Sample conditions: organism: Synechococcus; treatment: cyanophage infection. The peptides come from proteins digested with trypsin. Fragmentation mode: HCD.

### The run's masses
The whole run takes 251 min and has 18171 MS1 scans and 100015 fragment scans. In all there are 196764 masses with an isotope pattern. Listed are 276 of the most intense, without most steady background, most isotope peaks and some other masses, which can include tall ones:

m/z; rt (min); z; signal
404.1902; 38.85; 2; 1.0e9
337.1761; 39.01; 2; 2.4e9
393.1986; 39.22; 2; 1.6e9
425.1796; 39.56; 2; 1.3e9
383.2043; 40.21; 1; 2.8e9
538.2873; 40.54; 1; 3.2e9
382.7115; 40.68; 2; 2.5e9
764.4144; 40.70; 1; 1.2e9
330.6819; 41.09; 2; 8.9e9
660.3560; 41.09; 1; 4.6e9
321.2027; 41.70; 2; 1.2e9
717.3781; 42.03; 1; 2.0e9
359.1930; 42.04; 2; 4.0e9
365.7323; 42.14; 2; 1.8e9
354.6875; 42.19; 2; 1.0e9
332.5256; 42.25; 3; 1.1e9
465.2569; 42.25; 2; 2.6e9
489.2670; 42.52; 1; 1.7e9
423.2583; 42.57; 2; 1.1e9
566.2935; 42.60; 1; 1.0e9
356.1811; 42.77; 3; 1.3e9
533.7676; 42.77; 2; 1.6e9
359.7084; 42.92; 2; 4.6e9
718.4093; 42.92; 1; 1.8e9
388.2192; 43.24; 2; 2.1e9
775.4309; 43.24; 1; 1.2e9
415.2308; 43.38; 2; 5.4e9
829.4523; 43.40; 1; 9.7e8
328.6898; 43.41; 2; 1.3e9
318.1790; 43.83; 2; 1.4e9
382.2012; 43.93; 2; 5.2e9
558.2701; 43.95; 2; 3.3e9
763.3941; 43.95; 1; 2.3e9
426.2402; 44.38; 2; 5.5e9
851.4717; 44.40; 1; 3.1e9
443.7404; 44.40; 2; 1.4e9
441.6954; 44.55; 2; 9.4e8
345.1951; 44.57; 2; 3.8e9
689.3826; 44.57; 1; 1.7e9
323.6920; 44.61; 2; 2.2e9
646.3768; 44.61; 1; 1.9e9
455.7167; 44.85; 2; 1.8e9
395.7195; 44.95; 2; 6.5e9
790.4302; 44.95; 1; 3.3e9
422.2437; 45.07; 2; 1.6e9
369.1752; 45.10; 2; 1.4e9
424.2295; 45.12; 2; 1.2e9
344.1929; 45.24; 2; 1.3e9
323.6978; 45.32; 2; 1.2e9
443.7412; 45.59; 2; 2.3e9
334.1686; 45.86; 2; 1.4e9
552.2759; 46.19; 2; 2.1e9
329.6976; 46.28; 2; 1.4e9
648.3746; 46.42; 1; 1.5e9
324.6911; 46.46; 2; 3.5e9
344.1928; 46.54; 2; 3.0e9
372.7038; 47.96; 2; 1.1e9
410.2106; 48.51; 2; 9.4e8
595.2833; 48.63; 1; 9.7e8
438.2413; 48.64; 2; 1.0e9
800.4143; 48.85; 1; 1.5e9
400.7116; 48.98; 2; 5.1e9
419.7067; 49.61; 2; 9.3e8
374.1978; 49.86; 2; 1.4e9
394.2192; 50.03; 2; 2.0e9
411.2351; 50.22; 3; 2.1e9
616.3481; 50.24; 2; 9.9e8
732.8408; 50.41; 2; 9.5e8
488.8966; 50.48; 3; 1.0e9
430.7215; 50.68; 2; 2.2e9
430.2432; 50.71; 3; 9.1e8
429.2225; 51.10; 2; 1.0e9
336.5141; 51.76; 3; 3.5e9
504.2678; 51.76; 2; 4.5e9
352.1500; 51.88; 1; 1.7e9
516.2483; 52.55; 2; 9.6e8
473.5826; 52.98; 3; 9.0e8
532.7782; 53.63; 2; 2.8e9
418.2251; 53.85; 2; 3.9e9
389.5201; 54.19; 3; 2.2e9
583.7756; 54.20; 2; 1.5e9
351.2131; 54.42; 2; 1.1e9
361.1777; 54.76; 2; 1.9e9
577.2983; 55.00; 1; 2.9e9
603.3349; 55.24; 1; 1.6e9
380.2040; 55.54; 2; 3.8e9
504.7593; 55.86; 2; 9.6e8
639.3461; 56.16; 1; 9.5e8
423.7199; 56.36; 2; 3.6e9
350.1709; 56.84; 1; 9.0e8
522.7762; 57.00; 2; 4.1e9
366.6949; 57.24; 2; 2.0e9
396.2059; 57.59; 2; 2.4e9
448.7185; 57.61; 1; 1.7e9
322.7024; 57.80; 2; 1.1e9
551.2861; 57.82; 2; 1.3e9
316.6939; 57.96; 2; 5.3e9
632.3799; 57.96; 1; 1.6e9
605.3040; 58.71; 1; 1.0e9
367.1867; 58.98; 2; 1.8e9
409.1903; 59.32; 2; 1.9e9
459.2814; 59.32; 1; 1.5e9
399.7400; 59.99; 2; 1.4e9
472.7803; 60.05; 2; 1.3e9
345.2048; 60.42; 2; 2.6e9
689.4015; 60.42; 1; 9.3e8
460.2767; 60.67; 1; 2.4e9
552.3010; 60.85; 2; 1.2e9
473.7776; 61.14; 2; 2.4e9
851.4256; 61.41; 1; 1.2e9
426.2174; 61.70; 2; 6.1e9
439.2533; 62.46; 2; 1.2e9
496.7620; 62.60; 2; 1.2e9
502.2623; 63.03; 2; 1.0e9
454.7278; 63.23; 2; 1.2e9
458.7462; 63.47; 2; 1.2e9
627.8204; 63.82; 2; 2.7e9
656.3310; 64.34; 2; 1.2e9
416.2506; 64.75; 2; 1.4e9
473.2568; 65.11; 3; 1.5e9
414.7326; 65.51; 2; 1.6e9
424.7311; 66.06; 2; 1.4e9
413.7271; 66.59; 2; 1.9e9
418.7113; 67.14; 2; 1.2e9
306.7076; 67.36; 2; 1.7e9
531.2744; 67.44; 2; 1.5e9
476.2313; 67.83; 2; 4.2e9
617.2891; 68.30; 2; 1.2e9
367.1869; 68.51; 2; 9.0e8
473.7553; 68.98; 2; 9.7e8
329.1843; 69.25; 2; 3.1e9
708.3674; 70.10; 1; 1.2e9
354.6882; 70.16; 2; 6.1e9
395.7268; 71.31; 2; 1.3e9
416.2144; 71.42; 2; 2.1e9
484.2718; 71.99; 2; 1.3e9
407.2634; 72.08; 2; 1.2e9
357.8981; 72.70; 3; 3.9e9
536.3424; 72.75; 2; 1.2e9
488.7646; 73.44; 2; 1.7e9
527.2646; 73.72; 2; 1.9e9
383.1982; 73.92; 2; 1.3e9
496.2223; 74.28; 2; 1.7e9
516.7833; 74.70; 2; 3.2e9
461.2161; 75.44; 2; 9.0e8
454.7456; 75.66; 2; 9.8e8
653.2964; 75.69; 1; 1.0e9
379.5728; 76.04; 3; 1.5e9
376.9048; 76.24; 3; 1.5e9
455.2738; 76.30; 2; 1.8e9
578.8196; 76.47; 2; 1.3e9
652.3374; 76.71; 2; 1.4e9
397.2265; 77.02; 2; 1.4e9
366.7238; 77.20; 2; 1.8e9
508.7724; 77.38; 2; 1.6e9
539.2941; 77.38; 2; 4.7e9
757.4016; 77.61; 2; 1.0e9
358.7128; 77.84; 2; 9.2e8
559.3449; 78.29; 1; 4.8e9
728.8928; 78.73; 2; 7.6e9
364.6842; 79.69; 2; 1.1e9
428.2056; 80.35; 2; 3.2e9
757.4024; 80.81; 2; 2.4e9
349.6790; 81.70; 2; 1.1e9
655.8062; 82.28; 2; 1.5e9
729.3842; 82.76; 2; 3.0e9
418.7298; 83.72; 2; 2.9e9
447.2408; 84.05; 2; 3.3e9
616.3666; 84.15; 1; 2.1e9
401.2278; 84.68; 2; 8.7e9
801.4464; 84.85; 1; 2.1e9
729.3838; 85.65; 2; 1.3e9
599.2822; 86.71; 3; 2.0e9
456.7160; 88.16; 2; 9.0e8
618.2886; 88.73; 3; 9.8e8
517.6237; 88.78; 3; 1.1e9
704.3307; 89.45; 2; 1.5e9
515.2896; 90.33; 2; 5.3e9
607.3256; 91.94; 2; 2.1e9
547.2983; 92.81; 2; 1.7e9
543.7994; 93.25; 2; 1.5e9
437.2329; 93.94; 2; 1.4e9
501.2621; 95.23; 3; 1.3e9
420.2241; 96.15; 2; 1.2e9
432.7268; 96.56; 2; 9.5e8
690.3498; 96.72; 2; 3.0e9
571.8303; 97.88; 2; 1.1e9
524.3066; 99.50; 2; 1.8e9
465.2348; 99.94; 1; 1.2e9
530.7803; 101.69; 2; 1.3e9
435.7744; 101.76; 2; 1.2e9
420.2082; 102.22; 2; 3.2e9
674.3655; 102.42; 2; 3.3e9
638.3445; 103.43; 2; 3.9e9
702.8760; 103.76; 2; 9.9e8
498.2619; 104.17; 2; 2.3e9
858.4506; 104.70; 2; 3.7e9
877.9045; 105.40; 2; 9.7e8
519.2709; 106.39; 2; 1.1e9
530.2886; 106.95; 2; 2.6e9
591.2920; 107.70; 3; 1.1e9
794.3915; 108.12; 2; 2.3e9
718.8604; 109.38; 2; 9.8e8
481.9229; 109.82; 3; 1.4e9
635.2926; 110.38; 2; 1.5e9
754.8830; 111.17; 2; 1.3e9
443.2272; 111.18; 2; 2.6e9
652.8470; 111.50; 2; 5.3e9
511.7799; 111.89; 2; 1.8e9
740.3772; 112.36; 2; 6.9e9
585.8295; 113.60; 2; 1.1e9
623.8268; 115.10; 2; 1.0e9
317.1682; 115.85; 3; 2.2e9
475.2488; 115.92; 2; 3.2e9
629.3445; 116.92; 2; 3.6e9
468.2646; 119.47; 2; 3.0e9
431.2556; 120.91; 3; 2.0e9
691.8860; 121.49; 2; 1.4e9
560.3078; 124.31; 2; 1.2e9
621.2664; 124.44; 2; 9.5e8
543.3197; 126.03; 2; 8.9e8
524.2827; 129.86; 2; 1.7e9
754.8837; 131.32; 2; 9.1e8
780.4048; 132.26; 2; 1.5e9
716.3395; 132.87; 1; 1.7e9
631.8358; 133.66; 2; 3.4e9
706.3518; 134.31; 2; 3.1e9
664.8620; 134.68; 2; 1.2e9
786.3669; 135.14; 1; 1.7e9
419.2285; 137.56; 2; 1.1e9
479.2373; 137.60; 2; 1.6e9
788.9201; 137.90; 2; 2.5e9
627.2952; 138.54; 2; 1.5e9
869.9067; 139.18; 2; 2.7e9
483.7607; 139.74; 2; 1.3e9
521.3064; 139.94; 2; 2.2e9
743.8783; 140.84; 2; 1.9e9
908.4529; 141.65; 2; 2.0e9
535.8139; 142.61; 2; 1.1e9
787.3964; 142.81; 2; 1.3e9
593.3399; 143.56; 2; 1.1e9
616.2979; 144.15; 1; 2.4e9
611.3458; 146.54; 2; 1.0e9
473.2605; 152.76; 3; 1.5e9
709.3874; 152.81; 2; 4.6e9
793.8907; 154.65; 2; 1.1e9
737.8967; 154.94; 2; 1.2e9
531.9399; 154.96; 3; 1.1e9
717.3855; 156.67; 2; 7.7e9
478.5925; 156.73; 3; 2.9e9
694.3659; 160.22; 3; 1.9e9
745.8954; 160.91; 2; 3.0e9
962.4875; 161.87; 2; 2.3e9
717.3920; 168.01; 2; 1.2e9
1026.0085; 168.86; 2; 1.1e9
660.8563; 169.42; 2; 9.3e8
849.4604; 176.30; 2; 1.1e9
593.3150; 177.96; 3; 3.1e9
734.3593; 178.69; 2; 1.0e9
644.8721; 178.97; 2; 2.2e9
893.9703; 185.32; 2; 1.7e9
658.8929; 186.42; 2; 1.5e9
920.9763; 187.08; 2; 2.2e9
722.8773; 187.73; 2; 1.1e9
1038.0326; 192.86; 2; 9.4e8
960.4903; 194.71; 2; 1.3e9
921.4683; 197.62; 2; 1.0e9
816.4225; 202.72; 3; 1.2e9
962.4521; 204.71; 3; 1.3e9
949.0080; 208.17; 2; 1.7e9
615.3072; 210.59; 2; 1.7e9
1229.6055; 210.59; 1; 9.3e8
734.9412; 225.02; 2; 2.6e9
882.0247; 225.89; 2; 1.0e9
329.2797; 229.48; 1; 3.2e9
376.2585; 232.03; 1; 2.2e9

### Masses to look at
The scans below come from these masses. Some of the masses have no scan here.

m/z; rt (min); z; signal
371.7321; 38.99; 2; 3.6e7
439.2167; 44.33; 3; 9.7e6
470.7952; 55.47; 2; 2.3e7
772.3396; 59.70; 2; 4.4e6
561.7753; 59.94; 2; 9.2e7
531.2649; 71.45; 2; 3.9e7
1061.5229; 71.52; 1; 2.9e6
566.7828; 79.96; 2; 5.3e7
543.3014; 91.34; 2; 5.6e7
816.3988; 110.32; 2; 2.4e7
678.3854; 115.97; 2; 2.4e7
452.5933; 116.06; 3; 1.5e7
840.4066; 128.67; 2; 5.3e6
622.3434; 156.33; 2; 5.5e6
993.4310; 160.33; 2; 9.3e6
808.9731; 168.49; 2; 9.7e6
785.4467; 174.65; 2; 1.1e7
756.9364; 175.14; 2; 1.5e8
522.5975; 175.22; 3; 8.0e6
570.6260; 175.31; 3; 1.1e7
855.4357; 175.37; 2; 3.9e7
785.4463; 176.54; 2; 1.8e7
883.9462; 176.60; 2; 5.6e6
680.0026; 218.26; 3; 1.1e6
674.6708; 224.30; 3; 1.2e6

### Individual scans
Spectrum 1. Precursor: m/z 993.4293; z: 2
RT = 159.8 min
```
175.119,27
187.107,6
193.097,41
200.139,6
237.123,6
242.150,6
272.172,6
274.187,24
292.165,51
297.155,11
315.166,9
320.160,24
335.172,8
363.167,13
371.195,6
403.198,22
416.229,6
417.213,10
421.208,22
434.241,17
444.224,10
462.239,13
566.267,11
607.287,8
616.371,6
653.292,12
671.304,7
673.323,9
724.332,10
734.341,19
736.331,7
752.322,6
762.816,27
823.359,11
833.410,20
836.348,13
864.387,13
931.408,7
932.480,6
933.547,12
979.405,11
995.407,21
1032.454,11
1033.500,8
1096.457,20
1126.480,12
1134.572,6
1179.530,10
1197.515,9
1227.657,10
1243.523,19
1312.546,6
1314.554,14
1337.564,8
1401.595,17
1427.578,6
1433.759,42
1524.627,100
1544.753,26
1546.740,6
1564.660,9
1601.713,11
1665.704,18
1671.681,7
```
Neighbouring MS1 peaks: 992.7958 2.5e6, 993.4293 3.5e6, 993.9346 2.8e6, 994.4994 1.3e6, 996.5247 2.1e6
ID: VGSAFPDDAFDQESMDVR, probability 0.99
Labelled peaks:
y13 1524.627
y13++ 762.816
y1 175.119
y2 274.187
internal SAFP 403.198
a5 434.241
internal GSAF 363.167
y14++ 836.348
y7 864.387
b5 462.239
y9 1126.480
b4-H2O 297.155
y8 979.405
b5-H2O 444.224
b4 315.166
y10 1197.515
y5 607.287
y14 1671.681
y6 736.331
y11 1312.546
y12 1427.578

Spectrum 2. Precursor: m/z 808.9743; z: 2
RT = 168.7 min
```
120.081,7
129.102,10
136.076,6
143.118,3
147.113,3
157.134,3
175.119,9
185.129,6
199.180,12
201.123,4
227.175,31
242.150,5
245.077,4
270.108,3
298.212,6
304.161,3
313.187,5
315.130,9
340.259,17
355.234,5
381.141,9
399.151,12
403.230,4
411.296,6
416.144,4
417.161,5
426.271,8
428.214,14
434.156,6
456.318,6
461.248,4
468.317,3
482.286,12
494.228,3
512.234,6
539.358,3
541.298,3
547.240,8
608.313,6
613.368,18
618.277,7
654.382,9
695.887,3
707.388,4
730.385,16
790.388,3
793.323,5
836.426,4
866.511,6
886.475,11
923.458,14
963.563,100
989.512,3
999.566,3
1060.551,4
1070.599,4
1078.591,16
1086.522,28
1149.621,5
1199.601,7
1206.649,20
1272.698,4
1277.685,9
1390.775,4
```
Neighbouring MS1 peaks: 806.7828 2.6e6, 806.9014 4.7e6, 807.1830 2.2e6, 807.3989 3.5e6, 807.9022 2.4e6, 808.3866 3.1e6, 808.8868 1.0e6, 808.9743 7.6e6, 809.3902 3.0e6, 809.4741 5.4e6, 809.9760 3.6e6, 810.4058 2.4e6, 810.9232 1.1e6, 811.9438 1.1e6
ID: LLLAGADPGPVPIVER, probability 0.99
Labelled peaks:
y9 963.563
b2 227.175
y12 1206.649
y5 613.368
b3 340.259
y10 1078.591
a2 199.180
y9++ 482.286
b7 654.382
y1 175.119
y13 1277.685
internal AGAD 315.130
internal LA 185.129
internal LLA 298.212
b4 411.296
y8 866.511
y11 1149.621
internal LAG 242.150
internal LLAG 355.234
internal LAGA 313.187
y3 403.230
y14 1390.775
y2 304.161
y14++ 695.887
b6 539.358
internal DPG 270.108
b5 468.317
internal LA-CO 157.134
Likely co-fragmented peptide: EDATIYSEVFATNR, 2+, precursor 808.38. Ions: b2 245.077, b4 417.161, y4 461.248, y5 608.313, y6 707.388, y7 836.426, y8 923.458, y9 1086.522, y10 1199.601

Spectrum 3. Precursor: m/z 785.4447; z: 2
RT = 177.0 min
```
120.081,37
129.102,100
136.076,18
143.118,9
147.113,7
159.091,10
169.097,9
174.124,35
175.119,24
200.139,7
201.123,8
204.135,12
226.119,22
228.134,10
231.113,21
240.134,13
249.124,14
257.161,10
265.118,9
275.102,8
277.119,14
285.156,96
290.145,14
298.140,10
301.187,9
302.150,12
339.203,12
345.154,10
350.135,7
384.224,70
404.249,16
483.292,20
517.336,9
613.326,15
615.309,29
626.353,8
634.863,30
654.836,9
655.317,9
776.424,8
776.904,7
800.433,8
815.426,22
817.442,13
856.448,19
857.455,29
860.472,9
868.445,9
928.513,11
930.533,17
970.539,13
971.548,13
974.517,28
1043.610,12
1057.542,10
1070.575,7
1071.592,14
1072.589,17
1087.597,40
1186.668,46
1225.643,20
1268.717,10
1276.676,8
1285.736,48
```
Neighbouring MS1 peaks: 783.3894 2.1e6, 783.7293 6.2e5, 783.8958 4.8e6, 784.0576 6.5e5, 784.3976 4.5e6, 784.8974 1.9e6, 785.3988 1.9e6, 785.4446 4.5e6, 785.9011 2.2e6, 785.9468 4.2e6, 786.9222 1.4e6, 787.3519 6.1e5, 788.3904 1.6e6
ID: [Carbamidomethyl]-VQVVLNEDVLSLGK, probability 0.70
Labelled peaks:
a1 129.102
b2 285.156
b3 384.224
y12 1285.736
y11 1186.668
y10 1087.597
y12-NH3++ 634.863
y9 974.517
b4 483.292
y4 404.249
y2 204.135
y12-NH3 1268.717
a2 257.161
internal QV 228.134
y8 860.472
y5 517.336
internal LS 201.123
y10-NH3 1070.575
internal QV-CO 200.139
y1 147.113

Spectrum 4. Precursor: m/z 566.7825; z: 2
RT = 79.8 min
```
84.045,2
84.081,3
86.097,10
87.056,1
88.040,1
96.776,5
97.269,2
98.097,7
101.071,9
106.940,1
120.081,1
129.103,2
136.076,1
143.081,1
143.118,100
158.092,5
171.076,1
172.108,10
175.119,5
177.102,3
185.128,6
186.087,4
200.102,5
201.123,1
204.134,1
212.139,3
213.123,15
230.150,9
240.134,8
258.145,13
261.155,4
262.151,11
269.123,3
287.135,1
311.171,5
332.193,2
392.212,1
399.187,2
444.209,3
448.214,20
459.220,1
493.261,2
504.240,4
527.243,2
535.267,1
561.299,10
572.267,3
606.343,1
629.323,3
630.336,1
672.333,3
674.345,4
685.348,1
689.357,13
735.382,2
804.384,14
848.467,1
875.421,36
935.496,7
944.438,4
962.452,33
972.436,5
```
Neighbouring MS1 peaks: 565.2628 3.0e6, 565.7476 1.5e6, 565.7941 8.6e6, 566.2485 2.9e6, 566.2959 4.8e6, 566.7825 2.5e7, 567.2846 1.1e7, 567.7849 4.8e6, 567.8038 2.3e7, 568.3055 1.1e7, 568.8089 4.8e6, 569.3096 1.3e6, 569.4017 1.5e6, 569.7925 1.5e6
ID: [Carbamidomethyl]-LSADQIGESR, probability 0.80
Labelled peaks:
a1 143.118
y8 875.421
y9 962.452
y4 448.214
y7 804.384
y6 689.357
b2 258.145
y2 262.151
imm(L/I) 86.097
y5 561.299
a2 230.150
imm(Q) 101.071
b2-H2O 240.134
b3-H2O 311.171
y1-NH3 158.092
y1 175.119
y9-H2O 944.438
y6-NH3 672.333
b5 572.267
b4 444.209
imm(E-H2O) 84.045
imm(D) 88.040
b6 685.348

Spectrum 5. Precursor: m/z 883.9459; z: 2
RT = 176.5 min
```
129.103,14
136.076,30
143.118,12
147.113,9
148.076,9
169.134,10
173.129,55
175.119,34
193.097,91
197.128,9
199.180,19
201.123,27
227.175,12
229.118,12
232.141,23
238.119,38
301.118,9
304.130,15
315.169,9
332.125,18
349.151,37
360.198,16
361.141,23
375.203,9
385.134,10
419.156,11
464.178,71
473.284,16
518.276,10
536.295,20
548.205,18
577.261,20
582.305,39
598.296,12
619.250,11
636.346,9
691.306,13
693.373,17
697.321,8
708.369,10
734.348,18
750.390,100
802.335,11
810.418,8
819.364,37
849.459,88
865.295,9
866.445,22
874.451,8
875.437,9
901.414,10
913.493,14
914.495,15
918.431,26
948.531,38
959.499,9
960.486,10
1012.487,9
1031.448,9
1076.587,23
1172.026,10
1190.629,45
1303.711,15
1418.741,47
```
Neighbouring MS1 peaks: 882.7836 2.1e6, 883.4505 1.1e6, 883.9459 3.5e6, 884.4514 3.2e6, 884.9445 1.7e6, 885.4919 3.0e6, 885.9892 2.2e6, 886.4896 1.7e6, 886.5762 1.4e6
ID: [Carbamidomethyl]-YQDLNQVVGGYLQGR, probability 0.55
Labelled peaks:
y7 750.390
a1 193.097
y8 849.459
b3 464.178
y13 1418.741
y11 1190.629
y9 948.531
b2 349.151
b6 819.364
y1 175.119
imm(Y) 136.076
internal DL-CO 201.123
b7 918.431
y10 1076.587
y2 232.141
b4 577.261
b2-NH3 332.125
y6 693.373
y4 473.284
y3 360.198
y12 1303.711
b5 691.306
internal DL 229.118
b6-NH3 802.335
b7-NH3 901.414
y5 636.346
precursor-NH3++ 875.437

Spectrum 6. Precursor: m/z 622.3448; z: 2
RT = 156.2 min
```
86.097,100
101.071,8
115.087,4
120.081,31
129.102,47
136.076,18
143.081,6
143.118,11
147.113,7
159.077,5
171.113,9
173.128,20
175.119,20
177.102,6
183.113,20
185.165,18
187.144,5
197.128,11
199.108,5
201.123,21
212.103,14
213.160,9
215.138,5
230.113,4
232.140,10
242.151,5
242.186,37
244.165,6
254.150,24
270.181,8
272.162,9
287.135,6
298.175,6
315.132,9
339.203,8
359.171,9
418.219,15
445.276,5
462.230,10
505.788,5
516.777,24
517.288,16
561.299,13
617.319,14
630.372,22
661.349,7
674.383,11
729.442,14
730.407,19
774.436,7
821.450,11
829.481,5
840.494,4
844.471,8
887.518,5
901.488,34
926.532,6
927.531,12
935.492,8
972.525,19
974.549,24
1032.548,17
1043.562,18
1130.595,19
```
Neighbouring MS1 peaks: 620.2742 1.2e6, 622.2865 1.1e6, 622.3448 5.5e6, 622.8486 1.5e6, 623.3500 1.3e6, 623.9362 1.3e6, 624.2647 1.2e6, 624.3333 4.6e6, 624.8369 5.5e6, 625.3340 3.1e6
ID: ISAAGDVLVWGR, probability 0.99
Labelled peaks:
imm(L/I) 86.097
y8 901.488
b3-H2O 254.150
y5 630.372
b2 201.123
y1 175.119
a2 173.128
b2-H2O 183.113
y9 972.525
y11 1130.595
y10 1043.562
internal VL-CO 185.165
y4 517.288
y3 418.219
y6 729.442
internal SAA-H2O 212.103
y2 232.140
b3 272.162
internal VL 213.160
internal AAGD 315.132
y7 844.471
a3 244.165
internal AA 143.081
internal SAAG 287.135
internal SA 159.077
internal SAA 230.113
internal AA-CO 115.087

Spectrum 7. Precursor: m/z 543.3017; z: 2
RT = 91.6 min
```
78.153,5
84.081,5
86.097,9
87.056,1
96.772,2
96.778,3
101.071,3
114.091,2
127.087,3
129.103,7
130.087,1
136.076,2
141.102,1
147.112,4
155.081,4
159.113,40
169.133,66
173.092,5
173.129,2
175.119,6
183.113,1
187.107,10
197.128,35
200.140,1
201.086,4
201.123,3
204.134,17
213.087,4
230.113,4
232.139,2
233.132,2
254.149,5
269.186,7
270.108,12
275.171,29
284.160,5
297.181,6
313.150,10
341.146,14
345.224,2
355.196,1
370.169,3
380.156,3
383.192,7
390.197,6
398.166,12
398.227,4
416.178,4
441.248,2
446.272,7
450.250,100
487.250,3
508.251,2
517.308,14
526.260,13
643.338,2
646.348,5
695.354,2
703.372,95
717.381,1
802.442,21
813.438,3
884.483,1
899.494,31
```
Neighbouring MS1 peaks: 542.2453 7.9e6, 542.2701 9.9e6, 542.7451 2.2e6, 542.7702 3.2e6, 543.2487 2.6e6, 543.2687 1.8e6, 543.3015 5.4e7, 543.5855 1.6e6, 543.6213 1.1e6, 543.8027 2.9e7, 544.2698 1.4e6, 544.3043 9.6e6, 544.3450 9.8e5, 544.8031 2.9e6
ID: SVPVGEATLGR, probability 0.99
Labelled peaks:
y9++ 450.250
y7 703.372
internal VP-CO 169.133
a2 159.113
internal VP 197.128
y9 899.494
y8 802.442
y5 517.308
b2 187.107
imm(L/I) 86.097
internal PVGE 383.192
y4 446.272
y1 175.119
b3 284.160
y6 646.348
internal PVG 254.149
internal AT 173.092
internal AT-H2O 155.081
internal EA 201.086
y2 232.139
y3 345.224
y9-H2O++ 441.248

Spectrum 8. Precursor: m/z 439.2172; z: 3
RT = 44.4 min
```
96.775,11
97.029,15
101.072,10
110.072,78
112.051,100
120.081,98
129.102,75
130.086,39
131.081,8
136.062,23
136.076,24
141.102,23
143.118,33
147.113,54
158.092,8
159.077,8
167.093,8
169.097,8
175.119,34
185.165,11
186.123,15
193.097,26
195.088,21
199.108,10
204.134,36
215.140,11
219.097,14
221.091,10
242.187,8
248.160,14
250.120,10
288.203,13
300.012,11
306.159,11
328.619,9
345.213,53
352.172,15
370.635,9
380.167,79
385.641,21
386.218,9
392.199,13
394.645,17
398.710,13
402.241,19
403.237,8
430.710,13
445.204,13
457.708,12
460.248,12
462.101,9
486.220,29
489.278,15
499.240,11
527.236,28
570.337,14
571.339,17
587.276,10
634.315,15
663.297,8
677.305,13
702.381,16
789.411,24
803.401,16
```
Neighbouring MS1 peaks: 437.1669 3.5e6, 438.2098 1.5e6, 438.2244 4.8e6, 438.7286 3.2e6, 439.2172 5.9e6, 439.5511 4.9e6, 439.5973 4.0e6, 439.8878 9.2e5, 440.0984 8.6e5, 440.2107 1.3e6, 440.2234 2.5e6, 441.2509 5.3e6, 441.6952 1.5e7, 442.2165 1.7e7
ID: HGGGAFSGK[Carbamidomethyl]DPTK, probability 0.65; else HGGGAFSGKD[Carbamidomethyl]PTK, probability 0.10
Labelled peaks under the best match:
imm(F) 120.081
b5 380.167
imm(H) 110.072
y1-H2O 129.102
y1 147.113
y3 345.213
y1-NH3 130.086
b10++ 486.220
b6 527.236
y7 789.411
b2 195.088
y6 702.381
a5 352.172
y2 248.160
internal SGK[Carbamidomethyl]D 445.204
a6 499.240
a2 167.093

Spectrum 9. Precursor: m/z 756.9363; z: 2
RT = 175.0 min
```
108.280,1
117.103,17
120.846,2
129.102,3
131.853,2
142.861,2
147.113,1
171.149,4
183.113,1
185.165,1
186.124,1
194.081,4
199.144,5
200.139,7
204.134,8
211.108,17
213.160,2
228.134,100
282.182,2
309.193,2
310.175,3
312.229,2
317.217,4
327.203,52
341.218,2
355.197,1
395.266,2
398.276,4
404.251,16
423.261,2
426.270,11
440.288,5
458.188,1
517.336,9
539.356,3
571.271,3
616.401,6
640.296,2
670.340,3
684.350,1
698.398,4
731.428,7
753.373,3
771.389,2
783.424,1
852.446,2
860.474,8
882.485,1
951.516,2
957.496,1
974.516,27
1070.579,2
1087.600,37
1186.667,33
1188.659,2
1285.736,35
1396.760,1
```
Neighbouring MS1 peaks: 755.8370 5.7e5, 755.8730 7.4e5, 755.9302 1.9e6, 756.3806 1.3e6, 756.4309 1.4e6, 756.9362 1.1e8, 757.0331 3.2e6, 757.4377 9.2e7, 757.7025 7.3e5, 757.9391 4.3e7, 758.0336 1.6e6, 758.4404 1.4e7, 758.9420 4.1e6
ID: VQVVLNEDVLSLGK, probability 0.99
Labelled peaks:
b2 228.134
b3 327.203
y10 1087.600
y12 1285.736
y11 1186.667
y9 974.516
b2-NH3 211.108
y4 404.251
b4 426.270
y5 517.336
y8 860.474
y2 204.134
y7 731.428
a2 200.139
y6 616.401
internal VV 199.144
internal QVVL 440.288
internal VV-CO 171.149
y3 317.217
a4 398.276
y13-H2O++ 698.398
b3-NH3 310.175
b5 539.356
y1-H2O 129.102
internal VVL 312.229
internal VL 213.160
y10-NH3 1070.579
b3-H2O 309.193
y2-H2O 186.124
internal NEDV 458.188
y1 147.113
y9-NH3 957.496
y13-NH3 1396.760
internal VL-CO 185.165

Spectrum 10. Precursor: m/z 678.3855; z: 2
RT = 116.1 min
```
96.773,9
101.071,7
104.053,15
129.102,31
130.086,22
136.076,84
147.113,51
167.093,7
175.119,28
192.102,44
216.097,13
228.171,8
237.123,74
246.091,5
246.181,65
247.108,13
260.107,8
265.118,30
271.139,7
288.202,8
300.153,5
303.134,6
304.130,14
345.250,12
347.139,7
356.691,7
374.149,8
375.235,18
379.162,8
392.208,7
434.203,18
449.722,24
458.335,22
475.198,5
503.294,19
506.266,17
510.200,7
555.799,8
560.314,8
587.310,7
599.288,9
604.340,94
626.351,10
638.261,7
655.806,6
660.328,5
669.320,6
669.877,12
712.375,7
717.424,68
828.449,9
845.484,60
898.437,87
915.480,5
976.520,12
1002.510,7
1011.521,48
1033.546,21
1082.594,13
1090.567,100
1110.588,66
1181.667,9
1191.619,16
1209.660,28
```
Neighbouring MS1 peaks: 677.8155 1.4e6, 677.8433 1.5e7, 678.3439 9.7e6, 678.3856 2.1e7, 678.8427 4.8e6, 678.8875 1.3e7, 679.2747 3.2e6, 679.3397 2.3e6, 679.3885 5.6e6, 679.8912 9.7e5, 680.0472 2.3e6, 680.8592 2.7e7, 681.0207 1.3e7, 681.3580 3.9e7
ID: RAQNELADLVVK, probability 0.99
Labelled peaks:
b8 898.437
b10 1110.588
y2 246.181
y1 147.113
b9 1011.521
y1-H2O 129.102
b11 1209.660
b8++ 449.722
y1-NH3 130.086
y4 458.335
b9++ 506.266
a10 1082.594
y3 345.250
precursor-NH3++ 669.877
b5 599.288
a11 1181.667
y2-H2O 228.171
b10++ 555.799
b6 712.375
b6++ 356.691
b7++ 392.208
imm(Q) 101.071
internal LAD 300.153

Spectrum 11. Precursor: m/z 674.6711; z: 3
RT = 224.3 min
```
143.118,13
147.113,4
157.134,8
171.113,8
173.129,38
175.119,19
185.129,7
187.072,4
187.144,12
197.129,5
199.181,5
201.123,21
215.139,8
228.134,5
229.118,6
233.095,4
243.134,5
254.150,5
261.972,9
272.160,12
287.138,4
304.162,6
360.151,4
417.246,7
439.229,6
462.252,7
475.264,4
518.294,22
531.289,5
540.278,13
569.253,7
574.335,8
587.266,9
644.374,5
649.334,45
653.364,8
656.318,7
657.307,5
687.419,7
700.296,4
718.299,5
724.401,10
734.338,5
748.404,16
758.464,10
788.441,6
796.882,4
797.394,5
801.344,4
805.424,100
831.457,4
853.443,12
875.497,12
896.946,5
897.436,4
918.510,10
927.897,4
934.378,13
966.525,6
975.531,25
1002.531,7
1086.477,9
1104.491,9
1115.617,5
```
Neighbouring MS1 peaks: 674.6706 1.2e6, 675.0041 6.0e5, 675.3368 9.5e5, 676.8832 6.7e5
ID: TVADEAMTDLGIGVMTLER, probability 0.99
Labelled peaks:
y7 805.424
y5 649.334
a2 173.129
y9 975.531
y4 518.294
b2 201.123
y1 175.119
y6 748.404
internal VA-CO 143.118
b9 934.378
b3 272.160
internal TL-CO 187.144
y8 918.510
b11-H2O 1086.477
b11 1104.491
b6 587.266
internal TL 215.139
internal VA 171.113
b6-H2O 569.253
y3 417.246
y2 304.162
internal DL 229.118
internal GIG 228.134
internal TL-H2O 197.129
b3-H2O 254.150
internal LE 243.134
b7-H2O 700.296
internal MT 233.095
y2-NH3 287.138
b8-H2O 801.344
internal AD 187.072

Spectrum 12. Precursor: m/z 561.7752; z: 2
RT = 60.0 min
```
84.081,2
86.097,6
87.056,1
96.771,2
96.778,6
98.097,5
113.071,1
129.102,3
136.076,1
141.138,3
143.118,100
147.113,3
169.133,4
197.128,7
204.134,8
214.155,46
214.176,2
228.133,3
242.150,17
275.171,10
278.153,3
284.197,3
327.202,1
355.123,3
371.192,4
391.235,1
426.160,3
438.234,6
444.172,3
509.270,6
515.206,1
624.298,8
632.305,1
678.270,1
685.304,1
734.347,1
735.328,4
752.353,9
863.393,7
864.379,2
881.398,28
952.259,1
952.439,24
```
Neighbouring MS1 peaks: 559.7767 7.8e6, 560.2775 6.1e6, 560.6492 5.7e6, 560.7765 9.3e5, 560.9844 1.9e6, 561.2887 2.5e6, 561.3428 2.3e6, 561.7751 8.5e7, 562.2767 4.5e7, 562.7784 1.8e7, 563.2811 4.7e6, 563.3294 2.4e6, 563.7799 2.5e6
ID: [Carbamidomethyl]-LAEQDAYAGK, probability 0.80
Labelled peaks:
a1 143.118
a2 214.155
y8 881.398
y9 952.439
b2 242.150
y3 275.171
y7 752.353
y2 204.134
y6 624.298
y8-H2O 863.393
y5 509.270
y4 438.234
imm(L/I) 86.097
y7-NH3 735.328
b3 371.192
y1-H2O 129.102
y1 147.113
internal AEQD 444.172
imm(K-NH3) 84.081
y8-NH3 864.379
y7-H2O 734.347
imm(Y) 136.076

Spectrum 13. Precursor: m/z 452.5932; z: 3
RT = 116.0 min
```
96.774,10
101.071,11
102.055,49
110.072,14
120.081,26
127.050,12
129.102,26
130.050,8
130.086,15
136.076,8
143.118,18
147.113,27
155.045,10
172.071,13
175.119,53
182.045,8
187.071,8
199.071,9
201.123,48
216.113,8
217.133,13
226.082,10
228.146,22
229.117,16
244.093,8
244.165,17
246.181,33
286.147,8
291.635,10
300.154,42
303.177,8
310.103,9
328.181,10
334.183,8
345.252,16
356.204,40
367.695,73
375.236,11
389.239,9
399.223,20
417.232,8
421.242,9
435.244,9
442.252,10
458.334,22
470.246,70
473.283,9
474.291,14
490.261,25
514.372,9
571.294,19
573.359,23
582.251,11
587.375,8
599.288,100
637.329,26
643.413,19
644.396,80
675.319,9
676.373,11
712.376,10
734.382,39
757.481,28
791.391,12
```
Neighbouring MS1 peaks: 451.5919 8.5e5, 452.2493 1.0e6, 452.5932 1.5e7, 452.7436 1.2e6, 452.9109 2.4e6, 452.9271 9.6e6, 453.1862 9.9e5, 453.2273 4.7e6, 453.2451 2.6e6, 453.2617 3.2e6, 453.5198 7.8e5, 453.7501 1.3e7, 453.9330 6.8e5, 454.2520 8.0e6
The same neutral mass as scan 10, in a different charge state and at about the same time. Shared peaks include scan 10's b5, b6, y1, y2, y3 and y4.
ID: RAQNELADLVVK, probability 0.99
Labelled peaks:
b5 599.288
y6 644.396
b4 470.246
imm(E) 102.055
internal DL-CO 201.123
internal LAD 300.154
b3 356.204
y2 246.181
y7 757.481
y1 147.113
y1-H2O 129.102
y5 573.359
b2 228.146
y4 458.334
internal ADLV 399.223
a5 571.294
y3 345.252
internal DL 229.117
y1-NH3 130.086
imm(Q) 101.071
b5-NH3++ 291.635
a4 442.252
b6 712.376
internal NE-H2O 226.082
internal AD 187.071
internal NE 244.093
Likely co-fragmented peptide: GNPFDSLR, 2+, precursor 453.23. Ions: b2 172.071, y1 175.119, y3 375.236, y4 490.261, y5 637.329, y6 734.382

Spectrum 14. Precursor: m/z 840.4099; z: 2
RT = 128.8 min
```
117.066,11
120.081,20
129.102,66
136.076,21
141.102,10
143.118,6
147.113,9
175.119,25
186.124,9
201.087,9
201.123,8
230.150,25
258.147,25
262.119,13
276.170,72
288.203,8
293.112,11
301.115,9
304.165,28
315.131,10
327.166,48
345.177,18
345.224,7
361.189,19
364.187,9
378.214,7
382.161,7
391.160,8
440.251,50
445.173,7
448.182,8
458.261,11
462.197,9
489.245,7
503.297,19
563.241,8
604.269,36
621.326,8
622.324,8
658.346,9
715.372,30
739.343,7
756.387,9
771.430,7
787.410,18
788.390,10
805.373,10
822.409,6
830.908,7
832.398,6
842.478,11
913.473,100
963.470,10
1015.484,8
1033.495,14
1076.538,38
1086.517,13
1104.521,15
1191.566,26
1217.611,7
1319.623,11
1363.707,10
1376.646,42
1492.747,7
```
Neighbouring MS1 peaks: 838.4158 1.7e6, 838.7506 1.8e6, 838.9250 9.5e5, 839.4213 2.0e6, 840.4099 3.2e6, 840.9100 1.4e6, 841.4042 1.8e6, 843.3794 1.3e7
ID: [Carbamidomethyl]-VFGQDYPTPDGTGIR, probability 0.70
Labelled peaks:
y9 913.473
a2 276.170
a1 129.102
y13 1376.646
y10 1076.538
b5 604.269
y7 715.372
b2 304.165
y11 1191.566
y1 175.119
imm(Y) 136.076
imm(F) 120.081
b3 361.189
y5 503.297
y12 1319.623
internal GQD 301.115
internal FGQD 448.182
y2 288.203
b4 489.245
y3 345.224

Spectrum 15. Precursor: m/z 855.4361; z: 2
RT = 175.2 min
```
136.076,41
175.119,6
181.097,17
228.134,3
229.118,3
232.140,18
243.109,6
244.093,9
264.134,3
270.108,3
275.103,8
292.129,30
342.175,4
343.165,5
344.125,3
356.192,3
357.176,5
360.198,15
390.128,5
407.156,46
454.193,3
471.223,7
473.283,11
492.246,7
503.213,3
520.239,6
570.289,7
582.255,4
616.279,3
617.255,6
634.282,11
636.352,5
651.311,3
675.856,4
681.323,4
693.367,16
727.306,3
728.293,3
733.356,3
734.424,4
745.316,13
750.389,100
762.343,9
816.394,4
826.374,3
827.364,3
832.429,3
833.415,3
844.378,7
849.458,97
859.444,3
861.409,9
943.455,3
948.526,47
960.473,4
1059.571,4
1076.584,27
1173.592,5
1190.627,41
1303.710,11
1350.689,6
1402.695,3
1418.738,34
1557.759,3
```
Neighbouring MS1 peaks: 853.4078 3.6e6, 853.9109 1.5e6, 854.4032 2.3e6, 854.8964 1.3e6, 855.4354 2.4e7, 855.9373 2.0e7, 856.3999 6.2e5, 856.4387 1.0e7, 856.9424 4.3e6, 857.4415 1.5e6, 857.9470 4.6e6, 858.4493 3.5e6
ID: YQDLNQVVGGYLQGR, probability 0.99
Labelled peaks:
y7 750.389
y8 849.458
y9 948.526
b3 407.156
y11 1190.627
imm(Y) 136.076
y13 1418.738
b2 292.129
y10 1076.584
y2 232.140
y6 693.367
y3 360.198
b6-NH3 745.316
y12 1303.710
y4 473.283
b5 634.282
b6 762.343
internal QD 244.093
b7 861.409
b2-NH3 275.103
b7-NH3 844.378
a4 492.246
internal QDLN 471.223
internal NQ 243.109
b4 520.239
b5-NH3 617.255
y1 175.119
y11-NH3 1173.592
y5 636.352
b3-NH3 390.128
internal QDL 357.176
internal NQV 342.175
b8 960.473
b8-NH3 943.455
y8-NH3 832.429
internal LNQ 356.192
a7 833.415
internal DL 229.118
y7-NH3 733.356
internal LN 228.134
a2 264.134
b4-NH3 503.213

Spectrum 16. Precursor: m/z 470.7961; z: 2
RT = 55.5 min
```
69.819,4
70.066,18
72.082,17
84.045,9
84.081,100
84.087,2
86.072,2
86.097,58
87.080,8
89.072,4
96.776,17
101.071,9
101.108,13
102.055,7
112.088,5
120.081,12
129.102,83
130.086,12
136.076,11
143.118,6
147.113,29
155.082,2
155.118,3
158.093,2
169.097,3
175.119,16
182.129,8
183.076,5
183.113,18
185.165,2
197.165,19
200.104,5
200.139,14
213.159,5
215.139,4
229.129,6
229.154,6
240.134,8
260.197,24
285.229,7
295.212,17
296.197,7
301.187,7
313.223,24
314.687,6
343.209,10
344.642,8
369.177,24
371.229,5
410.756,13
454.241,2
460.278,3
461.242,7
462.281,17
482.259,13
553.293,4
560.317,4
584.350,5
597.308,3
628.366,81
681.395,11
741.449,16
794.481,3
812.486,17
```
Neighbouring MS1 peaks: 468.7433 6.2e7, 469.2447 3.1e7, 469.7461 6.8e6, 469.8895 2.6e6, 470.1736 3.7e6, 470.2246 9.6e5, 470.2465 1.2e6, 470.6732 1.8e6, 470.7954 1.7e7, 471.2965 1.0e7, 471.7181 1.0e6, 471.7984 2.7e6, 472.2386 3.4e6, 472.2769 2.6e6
ID: KAIPAAEIK, probability 0.99
Labelled peaks:
imm(K-NH3) 84.081
y1-H2O 129.102
y6 628.366
imm(L/I) 86.097
y1 147.113
internal PAAE 369.177
b3 313.223
y2 260.197
b2-NH3 183.113
imm(P) 70.066
y8 812.486
b3-H2O 295.212
precursor-NH3++ 462.281
y7 741.449
b2 200.139
internal PAAEI 482.259
a1 101.108
y1-NH3 130.086
b7 681.395
imm(E-H2O) 84.045
b2-H2O 182.129
internal PAA 240.134
b3-NH3 296.197
imm(E) 102.055
a3 285.229
y6++ 314.687
y7++ 371.229
b8 794.481
y4 460.278
internal PA 169.097

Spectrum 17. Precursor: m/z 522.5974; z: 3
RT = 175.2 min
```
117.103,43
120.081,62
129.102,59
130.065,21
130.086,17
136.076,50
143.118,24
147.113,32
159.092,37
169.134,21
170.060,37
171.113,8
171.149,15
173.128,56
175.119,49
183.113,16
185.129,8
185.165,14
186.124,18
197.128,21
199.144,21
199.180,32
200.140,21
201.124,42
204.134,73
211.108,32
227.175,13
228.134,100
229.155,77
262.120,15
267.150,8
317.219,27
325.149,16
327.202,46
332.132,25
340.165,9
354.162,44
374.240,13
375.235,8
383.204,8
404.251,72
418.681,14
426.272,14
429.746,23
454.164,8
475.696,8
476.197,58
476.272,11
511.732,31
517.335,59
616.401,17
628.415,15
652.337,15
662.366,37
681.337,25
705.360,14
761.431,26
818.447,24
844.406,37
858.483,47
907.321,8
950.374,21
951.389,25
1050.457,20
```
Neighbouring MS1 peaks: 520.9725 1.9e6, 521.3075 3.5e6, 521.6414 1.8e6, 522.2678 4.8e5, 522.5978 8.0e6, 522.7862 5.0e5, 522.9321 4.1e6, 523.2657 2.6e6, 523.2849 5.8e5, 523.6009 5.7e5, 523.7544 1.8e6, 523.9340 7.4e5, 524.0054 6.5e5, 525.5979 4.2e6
Relative to scan 9, this peptide measures about 52.91 Da heavier. Recurring here: that scan's b3, b4, y1, y2, y3, y4, y5 and y6.
ID: VQVVLNEDVLSLGK + an iron(III) ion in place of three protons (+52.911 Da) (site open), probability 0.90
Labelled peaks:
b2 228.134
y2 204.134
y4 404.251
y1-H2O 129.102
y5 517.335
b3 327.202
y1 147.113
b2-NH3 211.108
y3 317.219
a2 200.140
b8 950.374
y2-H2O 186.124
y6 616.401
y1-NH3 130.086
b4 426.272

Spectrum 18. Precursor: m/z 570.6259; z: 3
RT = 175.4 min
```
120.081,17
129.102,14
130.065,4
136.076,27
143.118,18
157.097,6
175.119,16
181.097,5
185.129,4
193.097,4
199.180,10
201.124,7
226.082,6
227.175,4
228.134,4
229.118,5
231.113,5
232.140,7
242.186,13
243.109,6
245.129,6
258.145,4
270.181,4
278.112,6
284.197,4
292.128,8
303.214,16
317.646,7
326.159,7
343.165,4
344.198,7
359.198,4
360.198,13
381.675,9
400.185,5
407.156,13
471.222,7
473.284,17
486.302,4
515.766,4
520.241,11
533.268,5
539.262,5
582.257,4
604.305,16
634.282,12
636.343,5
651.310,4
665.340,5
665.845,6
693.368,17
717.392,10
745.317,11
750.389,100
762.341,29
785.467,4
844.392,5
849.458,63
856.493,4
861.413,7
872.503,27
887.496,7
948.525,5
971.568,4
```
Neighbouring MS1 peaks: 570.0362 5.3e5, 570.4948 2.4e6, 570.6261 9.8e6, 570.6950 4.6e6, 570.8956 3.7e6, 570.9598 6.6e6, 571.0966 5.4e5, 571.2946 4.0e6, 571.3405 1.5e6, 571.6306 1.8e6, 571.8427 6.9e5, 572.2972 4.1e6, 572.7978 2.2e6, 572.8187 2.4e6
Same neutral mass as scan 15, in a different charge state and at about the same time. The peaks in common include scan 15's y2, y3, y4, y5, y6, y7, y8 and y9.
ID: YQDLNQVVGGYLQGR, probability 0.99
Labelled peaks:
y7 750.389
y8 849.458
b6 762.341
imm(Y) 136.076
y6 693.368
y4 473.284
y1 175.119
internal VG-CO 129.102
b3 407.156
y3 360.198
b5 634.282
b6-NH3 745.317
b4 520.241
b2 292.128
internal DL-CO 201.124
y2 232.140
b7 861.413
internal QDLN 471.222
internal GGY 278.112
internal NQ 243.109
internal VG 157.097
y5 636.343
y9 948.525
internal DL 229.118
internal LN 228.134

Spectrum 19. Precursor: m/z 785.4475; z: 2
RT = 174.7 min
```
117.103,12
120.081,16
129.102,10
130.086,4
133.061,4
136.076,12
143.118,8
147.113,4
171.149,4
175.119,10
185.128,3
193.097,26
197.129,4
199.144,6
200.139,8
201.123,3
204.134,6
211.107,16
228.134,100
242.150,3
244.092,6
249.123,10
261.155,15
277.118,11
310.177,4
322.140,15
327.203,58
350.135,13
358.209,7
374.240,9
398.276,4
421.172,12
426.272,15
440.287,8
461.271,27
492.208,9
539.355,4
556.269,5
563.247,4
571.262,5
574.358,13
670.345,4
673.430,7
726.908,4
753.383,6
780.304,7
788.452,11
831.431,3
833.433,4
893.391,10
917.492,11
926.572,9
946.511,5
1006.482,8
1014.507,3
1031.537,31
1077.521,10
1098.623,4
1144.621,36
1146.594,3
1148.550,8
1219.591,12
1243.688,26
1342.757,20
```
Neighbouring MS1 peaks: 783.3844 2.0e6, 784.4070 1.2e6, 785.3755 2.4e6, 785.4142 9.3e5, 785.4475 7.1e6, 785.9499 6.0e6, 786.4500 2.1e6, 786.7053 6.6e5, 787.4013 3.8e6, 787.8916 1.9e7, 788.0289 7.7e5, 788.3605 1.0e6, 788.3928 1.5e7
ID: unassigned

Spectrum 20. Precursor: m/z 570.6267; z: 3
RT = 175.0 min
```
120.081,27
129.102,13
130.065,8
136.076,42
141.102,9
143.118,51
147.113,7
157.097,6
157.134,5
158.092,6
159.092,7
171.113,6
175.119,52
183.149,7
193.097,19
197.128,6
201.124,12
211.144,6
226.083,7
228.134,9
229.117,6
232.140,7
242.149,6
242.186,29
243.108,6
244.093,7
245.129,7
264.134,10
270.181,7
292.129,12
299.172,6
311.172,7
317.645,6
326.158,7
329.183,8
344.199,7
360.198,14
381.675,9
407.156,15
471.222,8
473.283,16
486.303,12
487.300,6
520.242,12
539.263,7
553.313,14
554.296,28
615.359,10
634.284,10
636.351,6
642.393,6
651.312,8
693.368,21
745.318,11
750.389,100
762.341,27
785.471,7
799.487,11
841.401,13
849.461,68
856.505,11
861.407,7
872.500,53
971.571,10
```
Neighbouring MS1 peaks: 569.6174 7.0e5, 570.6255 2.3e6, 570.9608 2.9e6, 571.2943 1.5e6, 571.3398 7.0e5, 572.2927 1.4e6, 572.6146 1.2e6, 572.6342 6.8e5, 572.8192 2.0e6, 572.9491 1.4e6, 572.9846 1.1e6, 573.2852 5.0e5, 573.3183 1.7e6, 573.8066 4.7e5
Same neutral mass as scan 15, in a different charge state and at about the same time. The peaks in common include scan 15's y1, y2, y3, y4, y5, y6, y7 and y8.
ID: YQDLNQVVGGYLQGR, probability 0.99
Labelled peaks:
y7 750.389
y8 849.461
y1 175.119
imm(Y) 136.076
b6 762.341
y6 693.368
y4 473.283
b3 407.156
y3 360.198
internal VG-CO 129.102
b4 520.242
internal DL-CO 201.124
b2 292.129
b6-NH3 745.318
a2 264.134
b5 634.284
internal LN 228.134
internal QDLN 471.222
internal QD 244.093
y2 232.140
b7 861.407
internal LQ 242.149
internal DL 229.117
internal LQG 299.172
internal VG 157.097
y5 636.351
internal NQ 243.108
y1-NH3 158.092

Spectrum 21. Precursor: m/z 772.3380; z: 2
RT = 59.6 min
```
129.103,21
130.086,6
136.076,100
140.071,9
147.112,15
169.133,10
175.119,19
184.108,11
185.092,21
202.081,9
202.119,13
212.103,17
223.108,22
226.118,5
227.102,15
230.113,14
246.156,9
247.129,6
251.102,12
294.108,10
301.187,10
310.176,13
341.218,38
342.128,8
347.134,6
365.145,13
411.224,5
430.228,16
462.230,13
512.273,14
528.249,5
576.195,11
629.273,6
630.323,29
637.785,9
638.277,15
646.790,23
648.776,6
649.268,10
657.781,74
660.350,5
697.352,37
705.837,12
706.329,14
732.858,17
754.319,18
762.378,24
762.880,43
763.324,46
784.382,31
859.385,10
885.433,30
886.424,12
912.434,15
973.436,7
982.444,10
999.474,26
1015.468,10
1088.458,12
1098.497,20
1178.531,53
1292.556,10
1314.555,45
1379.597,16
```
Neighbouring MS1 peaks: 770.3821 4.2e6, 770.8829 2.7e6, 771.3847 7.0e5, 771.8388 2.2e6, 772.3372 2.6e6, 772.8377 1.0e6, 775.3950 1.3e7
ID: QTPEDNS[Formyl]NPASEAR, probability 0.90
Labelled peaks:
y12++ 657.781
precursor-H2O++ 763.324
y12 1314.555
y6 630.323
y1 175.119
b2-H2O 212.103
b2 230.113
y4 462.230
a2 202.119
y10 1088.458
y12-NH3++ 649.268
y8 859.385
y2 246.156
internal PED 342.128
y9 973.436
y12-H2O++ 648.776

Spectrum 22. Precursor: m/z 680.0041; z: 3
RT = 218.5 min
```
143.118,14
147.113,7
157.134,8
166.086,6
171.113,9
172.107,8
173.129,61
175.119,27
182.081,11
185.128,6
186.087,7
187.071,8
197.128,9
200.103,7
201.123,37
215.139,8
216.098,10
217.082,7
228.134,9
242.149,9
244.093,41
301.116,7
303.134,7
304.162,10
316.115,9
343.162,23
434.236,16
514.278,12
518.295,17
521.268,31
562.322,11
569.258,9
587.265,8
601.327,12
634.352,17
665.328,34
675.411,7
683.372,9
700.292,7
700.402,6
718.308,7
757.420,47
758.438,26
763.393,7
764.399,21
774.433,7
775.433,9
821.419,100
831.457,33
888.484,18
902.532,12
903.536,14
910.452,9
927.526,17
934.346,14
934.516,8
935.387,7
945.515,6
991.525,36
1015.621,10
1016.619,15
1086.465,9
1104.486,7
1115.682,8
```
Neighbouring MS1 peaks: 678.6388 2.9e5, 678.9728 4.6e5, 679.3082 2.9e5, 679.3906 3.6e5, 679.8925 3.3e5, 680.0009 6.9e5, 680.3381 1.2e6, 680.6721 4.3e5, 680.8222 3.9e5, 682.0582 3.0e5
Against scan 11, this peptide measures about 16.00 Da heavier. The peaks in common include that scan's b2, b6, b11, y1, y2 and y4. Moved by the same mass: that scan's y5 to 665.328, y6 to 764.399, y7 to 821.419, y9 to 991.525.
ID: TVADEAMTDLGIGVM[Oxidation]TLER, probability 0.90
Labelled peaks:
y7 821.419
a2 173.129
y7-CH4SO 757.420
b2 201.123
y9 991.525
y5 665.328
y1 175.119
y6 764.399
y4 518.295
y9-CH4SO 927.526
internal VA-CO 143.118
y5-CH4SO 601.327
y2 304.162
b6-H2O 569.258
internal GIG 228.134
internal VA 171.113
internal TL-H2O 197.128
internal ADE 316.115
b6 587.265
internal TL 215.139
internal AD 187.071
b11 1104.486
internal TD 217.082
b7-H2O 700.292
b7 718.308
y6-CH4SO 700.402

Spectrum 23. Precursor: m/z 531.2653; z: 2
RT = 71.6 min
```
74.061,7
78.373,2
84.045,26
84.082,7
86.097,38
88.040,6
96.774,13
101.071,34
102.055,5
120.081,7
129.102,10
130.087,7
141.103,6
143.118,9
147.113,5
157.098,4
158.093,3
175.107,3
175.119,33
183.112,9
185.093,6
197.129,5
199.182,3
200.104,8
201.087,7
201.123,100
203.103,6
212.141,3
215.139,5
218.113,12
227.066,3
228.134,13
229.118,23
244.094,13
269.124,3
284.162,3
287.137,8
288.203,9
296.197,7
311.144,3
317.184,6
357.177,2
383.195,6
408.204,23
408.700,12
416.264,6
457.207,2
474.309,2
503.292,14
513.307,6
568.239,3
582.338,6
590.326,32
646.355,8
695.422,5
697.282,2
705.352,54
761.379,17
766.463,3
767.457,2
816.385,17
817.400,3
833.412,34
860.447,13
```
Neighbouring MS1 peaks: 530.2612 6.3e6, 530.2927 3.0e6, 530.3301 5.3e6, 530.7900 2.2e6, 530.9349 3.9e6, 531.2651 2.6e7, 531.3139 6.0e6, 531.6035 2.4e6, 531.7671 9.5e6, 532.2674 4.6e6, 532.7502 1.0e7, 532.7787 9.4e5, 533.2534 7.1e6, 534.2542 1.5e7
ID: DLQDSSQLR, probability 0.99
Labelled peaks:
a2 201.123
y6 705.352
imm(L/I) 86.097
imm(Q) 101.071
y7 833.412
y1 175.119
y5 590.326
imm(Q-NH3) 84.045
y7-H2O++ 408.204
b2 229.118
y7-NH3 816.385
y4 503.292
internal QD 244.094
y7-NH3++ 408.700
y2 288.203
a1 88.040
y3 416.264
y1-NH3 158.093
b3 357.177

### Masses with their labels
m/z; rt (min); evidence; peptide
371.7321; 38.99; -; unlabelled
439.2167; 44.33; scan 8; HGGGAFSGK[Carbamidomethyl]DPTK (uncertain)
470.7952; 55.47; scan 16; KAIPAAEIK
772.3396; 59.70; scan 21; QTPEDNS[Formyl]NPASEAR
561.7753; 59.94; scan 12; [Carbamidomethyl]-LAEQDAYAGK (uncertain)
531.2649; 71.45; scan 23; DLQDSSQLR
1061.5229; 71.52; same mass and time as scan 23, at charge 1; DLQDSSQLR
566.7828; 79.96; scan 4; [Carbamidomethyl]-LSADQIGESR (uncertain)
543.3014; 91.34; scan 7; SVPVGEATLGR
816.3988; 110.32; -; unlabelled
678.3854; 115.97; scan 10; RAQNELADLVVK
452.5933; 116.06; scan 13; RAQNELADLVVK
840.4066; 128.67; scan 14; [Carbamidomethyl]-VFGQDYPTPDGTGIR (uncertain)
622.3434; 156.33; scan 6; ISAAGDVLVWGR
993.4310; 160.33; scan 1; VGSAFPDDAFDQESMDVR
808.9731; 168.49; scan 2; LLLAGADPGPVPIVER
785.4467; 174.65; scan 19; unlabelled
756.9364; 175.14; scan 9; VQVVLNEDVLSLGK
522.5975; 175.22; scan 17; VQVVLNEDVLSLGK + an iron(III) ion in place of three protons (+52.911 Da) (site open)
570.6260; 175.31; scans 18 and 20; YQDLNQVVGGYLQGR
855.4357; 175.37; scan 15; YQDLNQVVGGYLQGR
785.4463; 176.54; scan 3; [Carbamidomethyl]-VQVVLNEDVLSLGK (uncertain)
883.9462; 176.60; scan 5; [Carbamidomethyl]-YQDLNQVVGGYLQGR (uncertain)
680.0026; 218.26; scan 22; TVADEAMTDLGIGVM[Oxidation]TLER
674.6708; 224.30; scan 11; TVADEAMTDLGIGVMTLER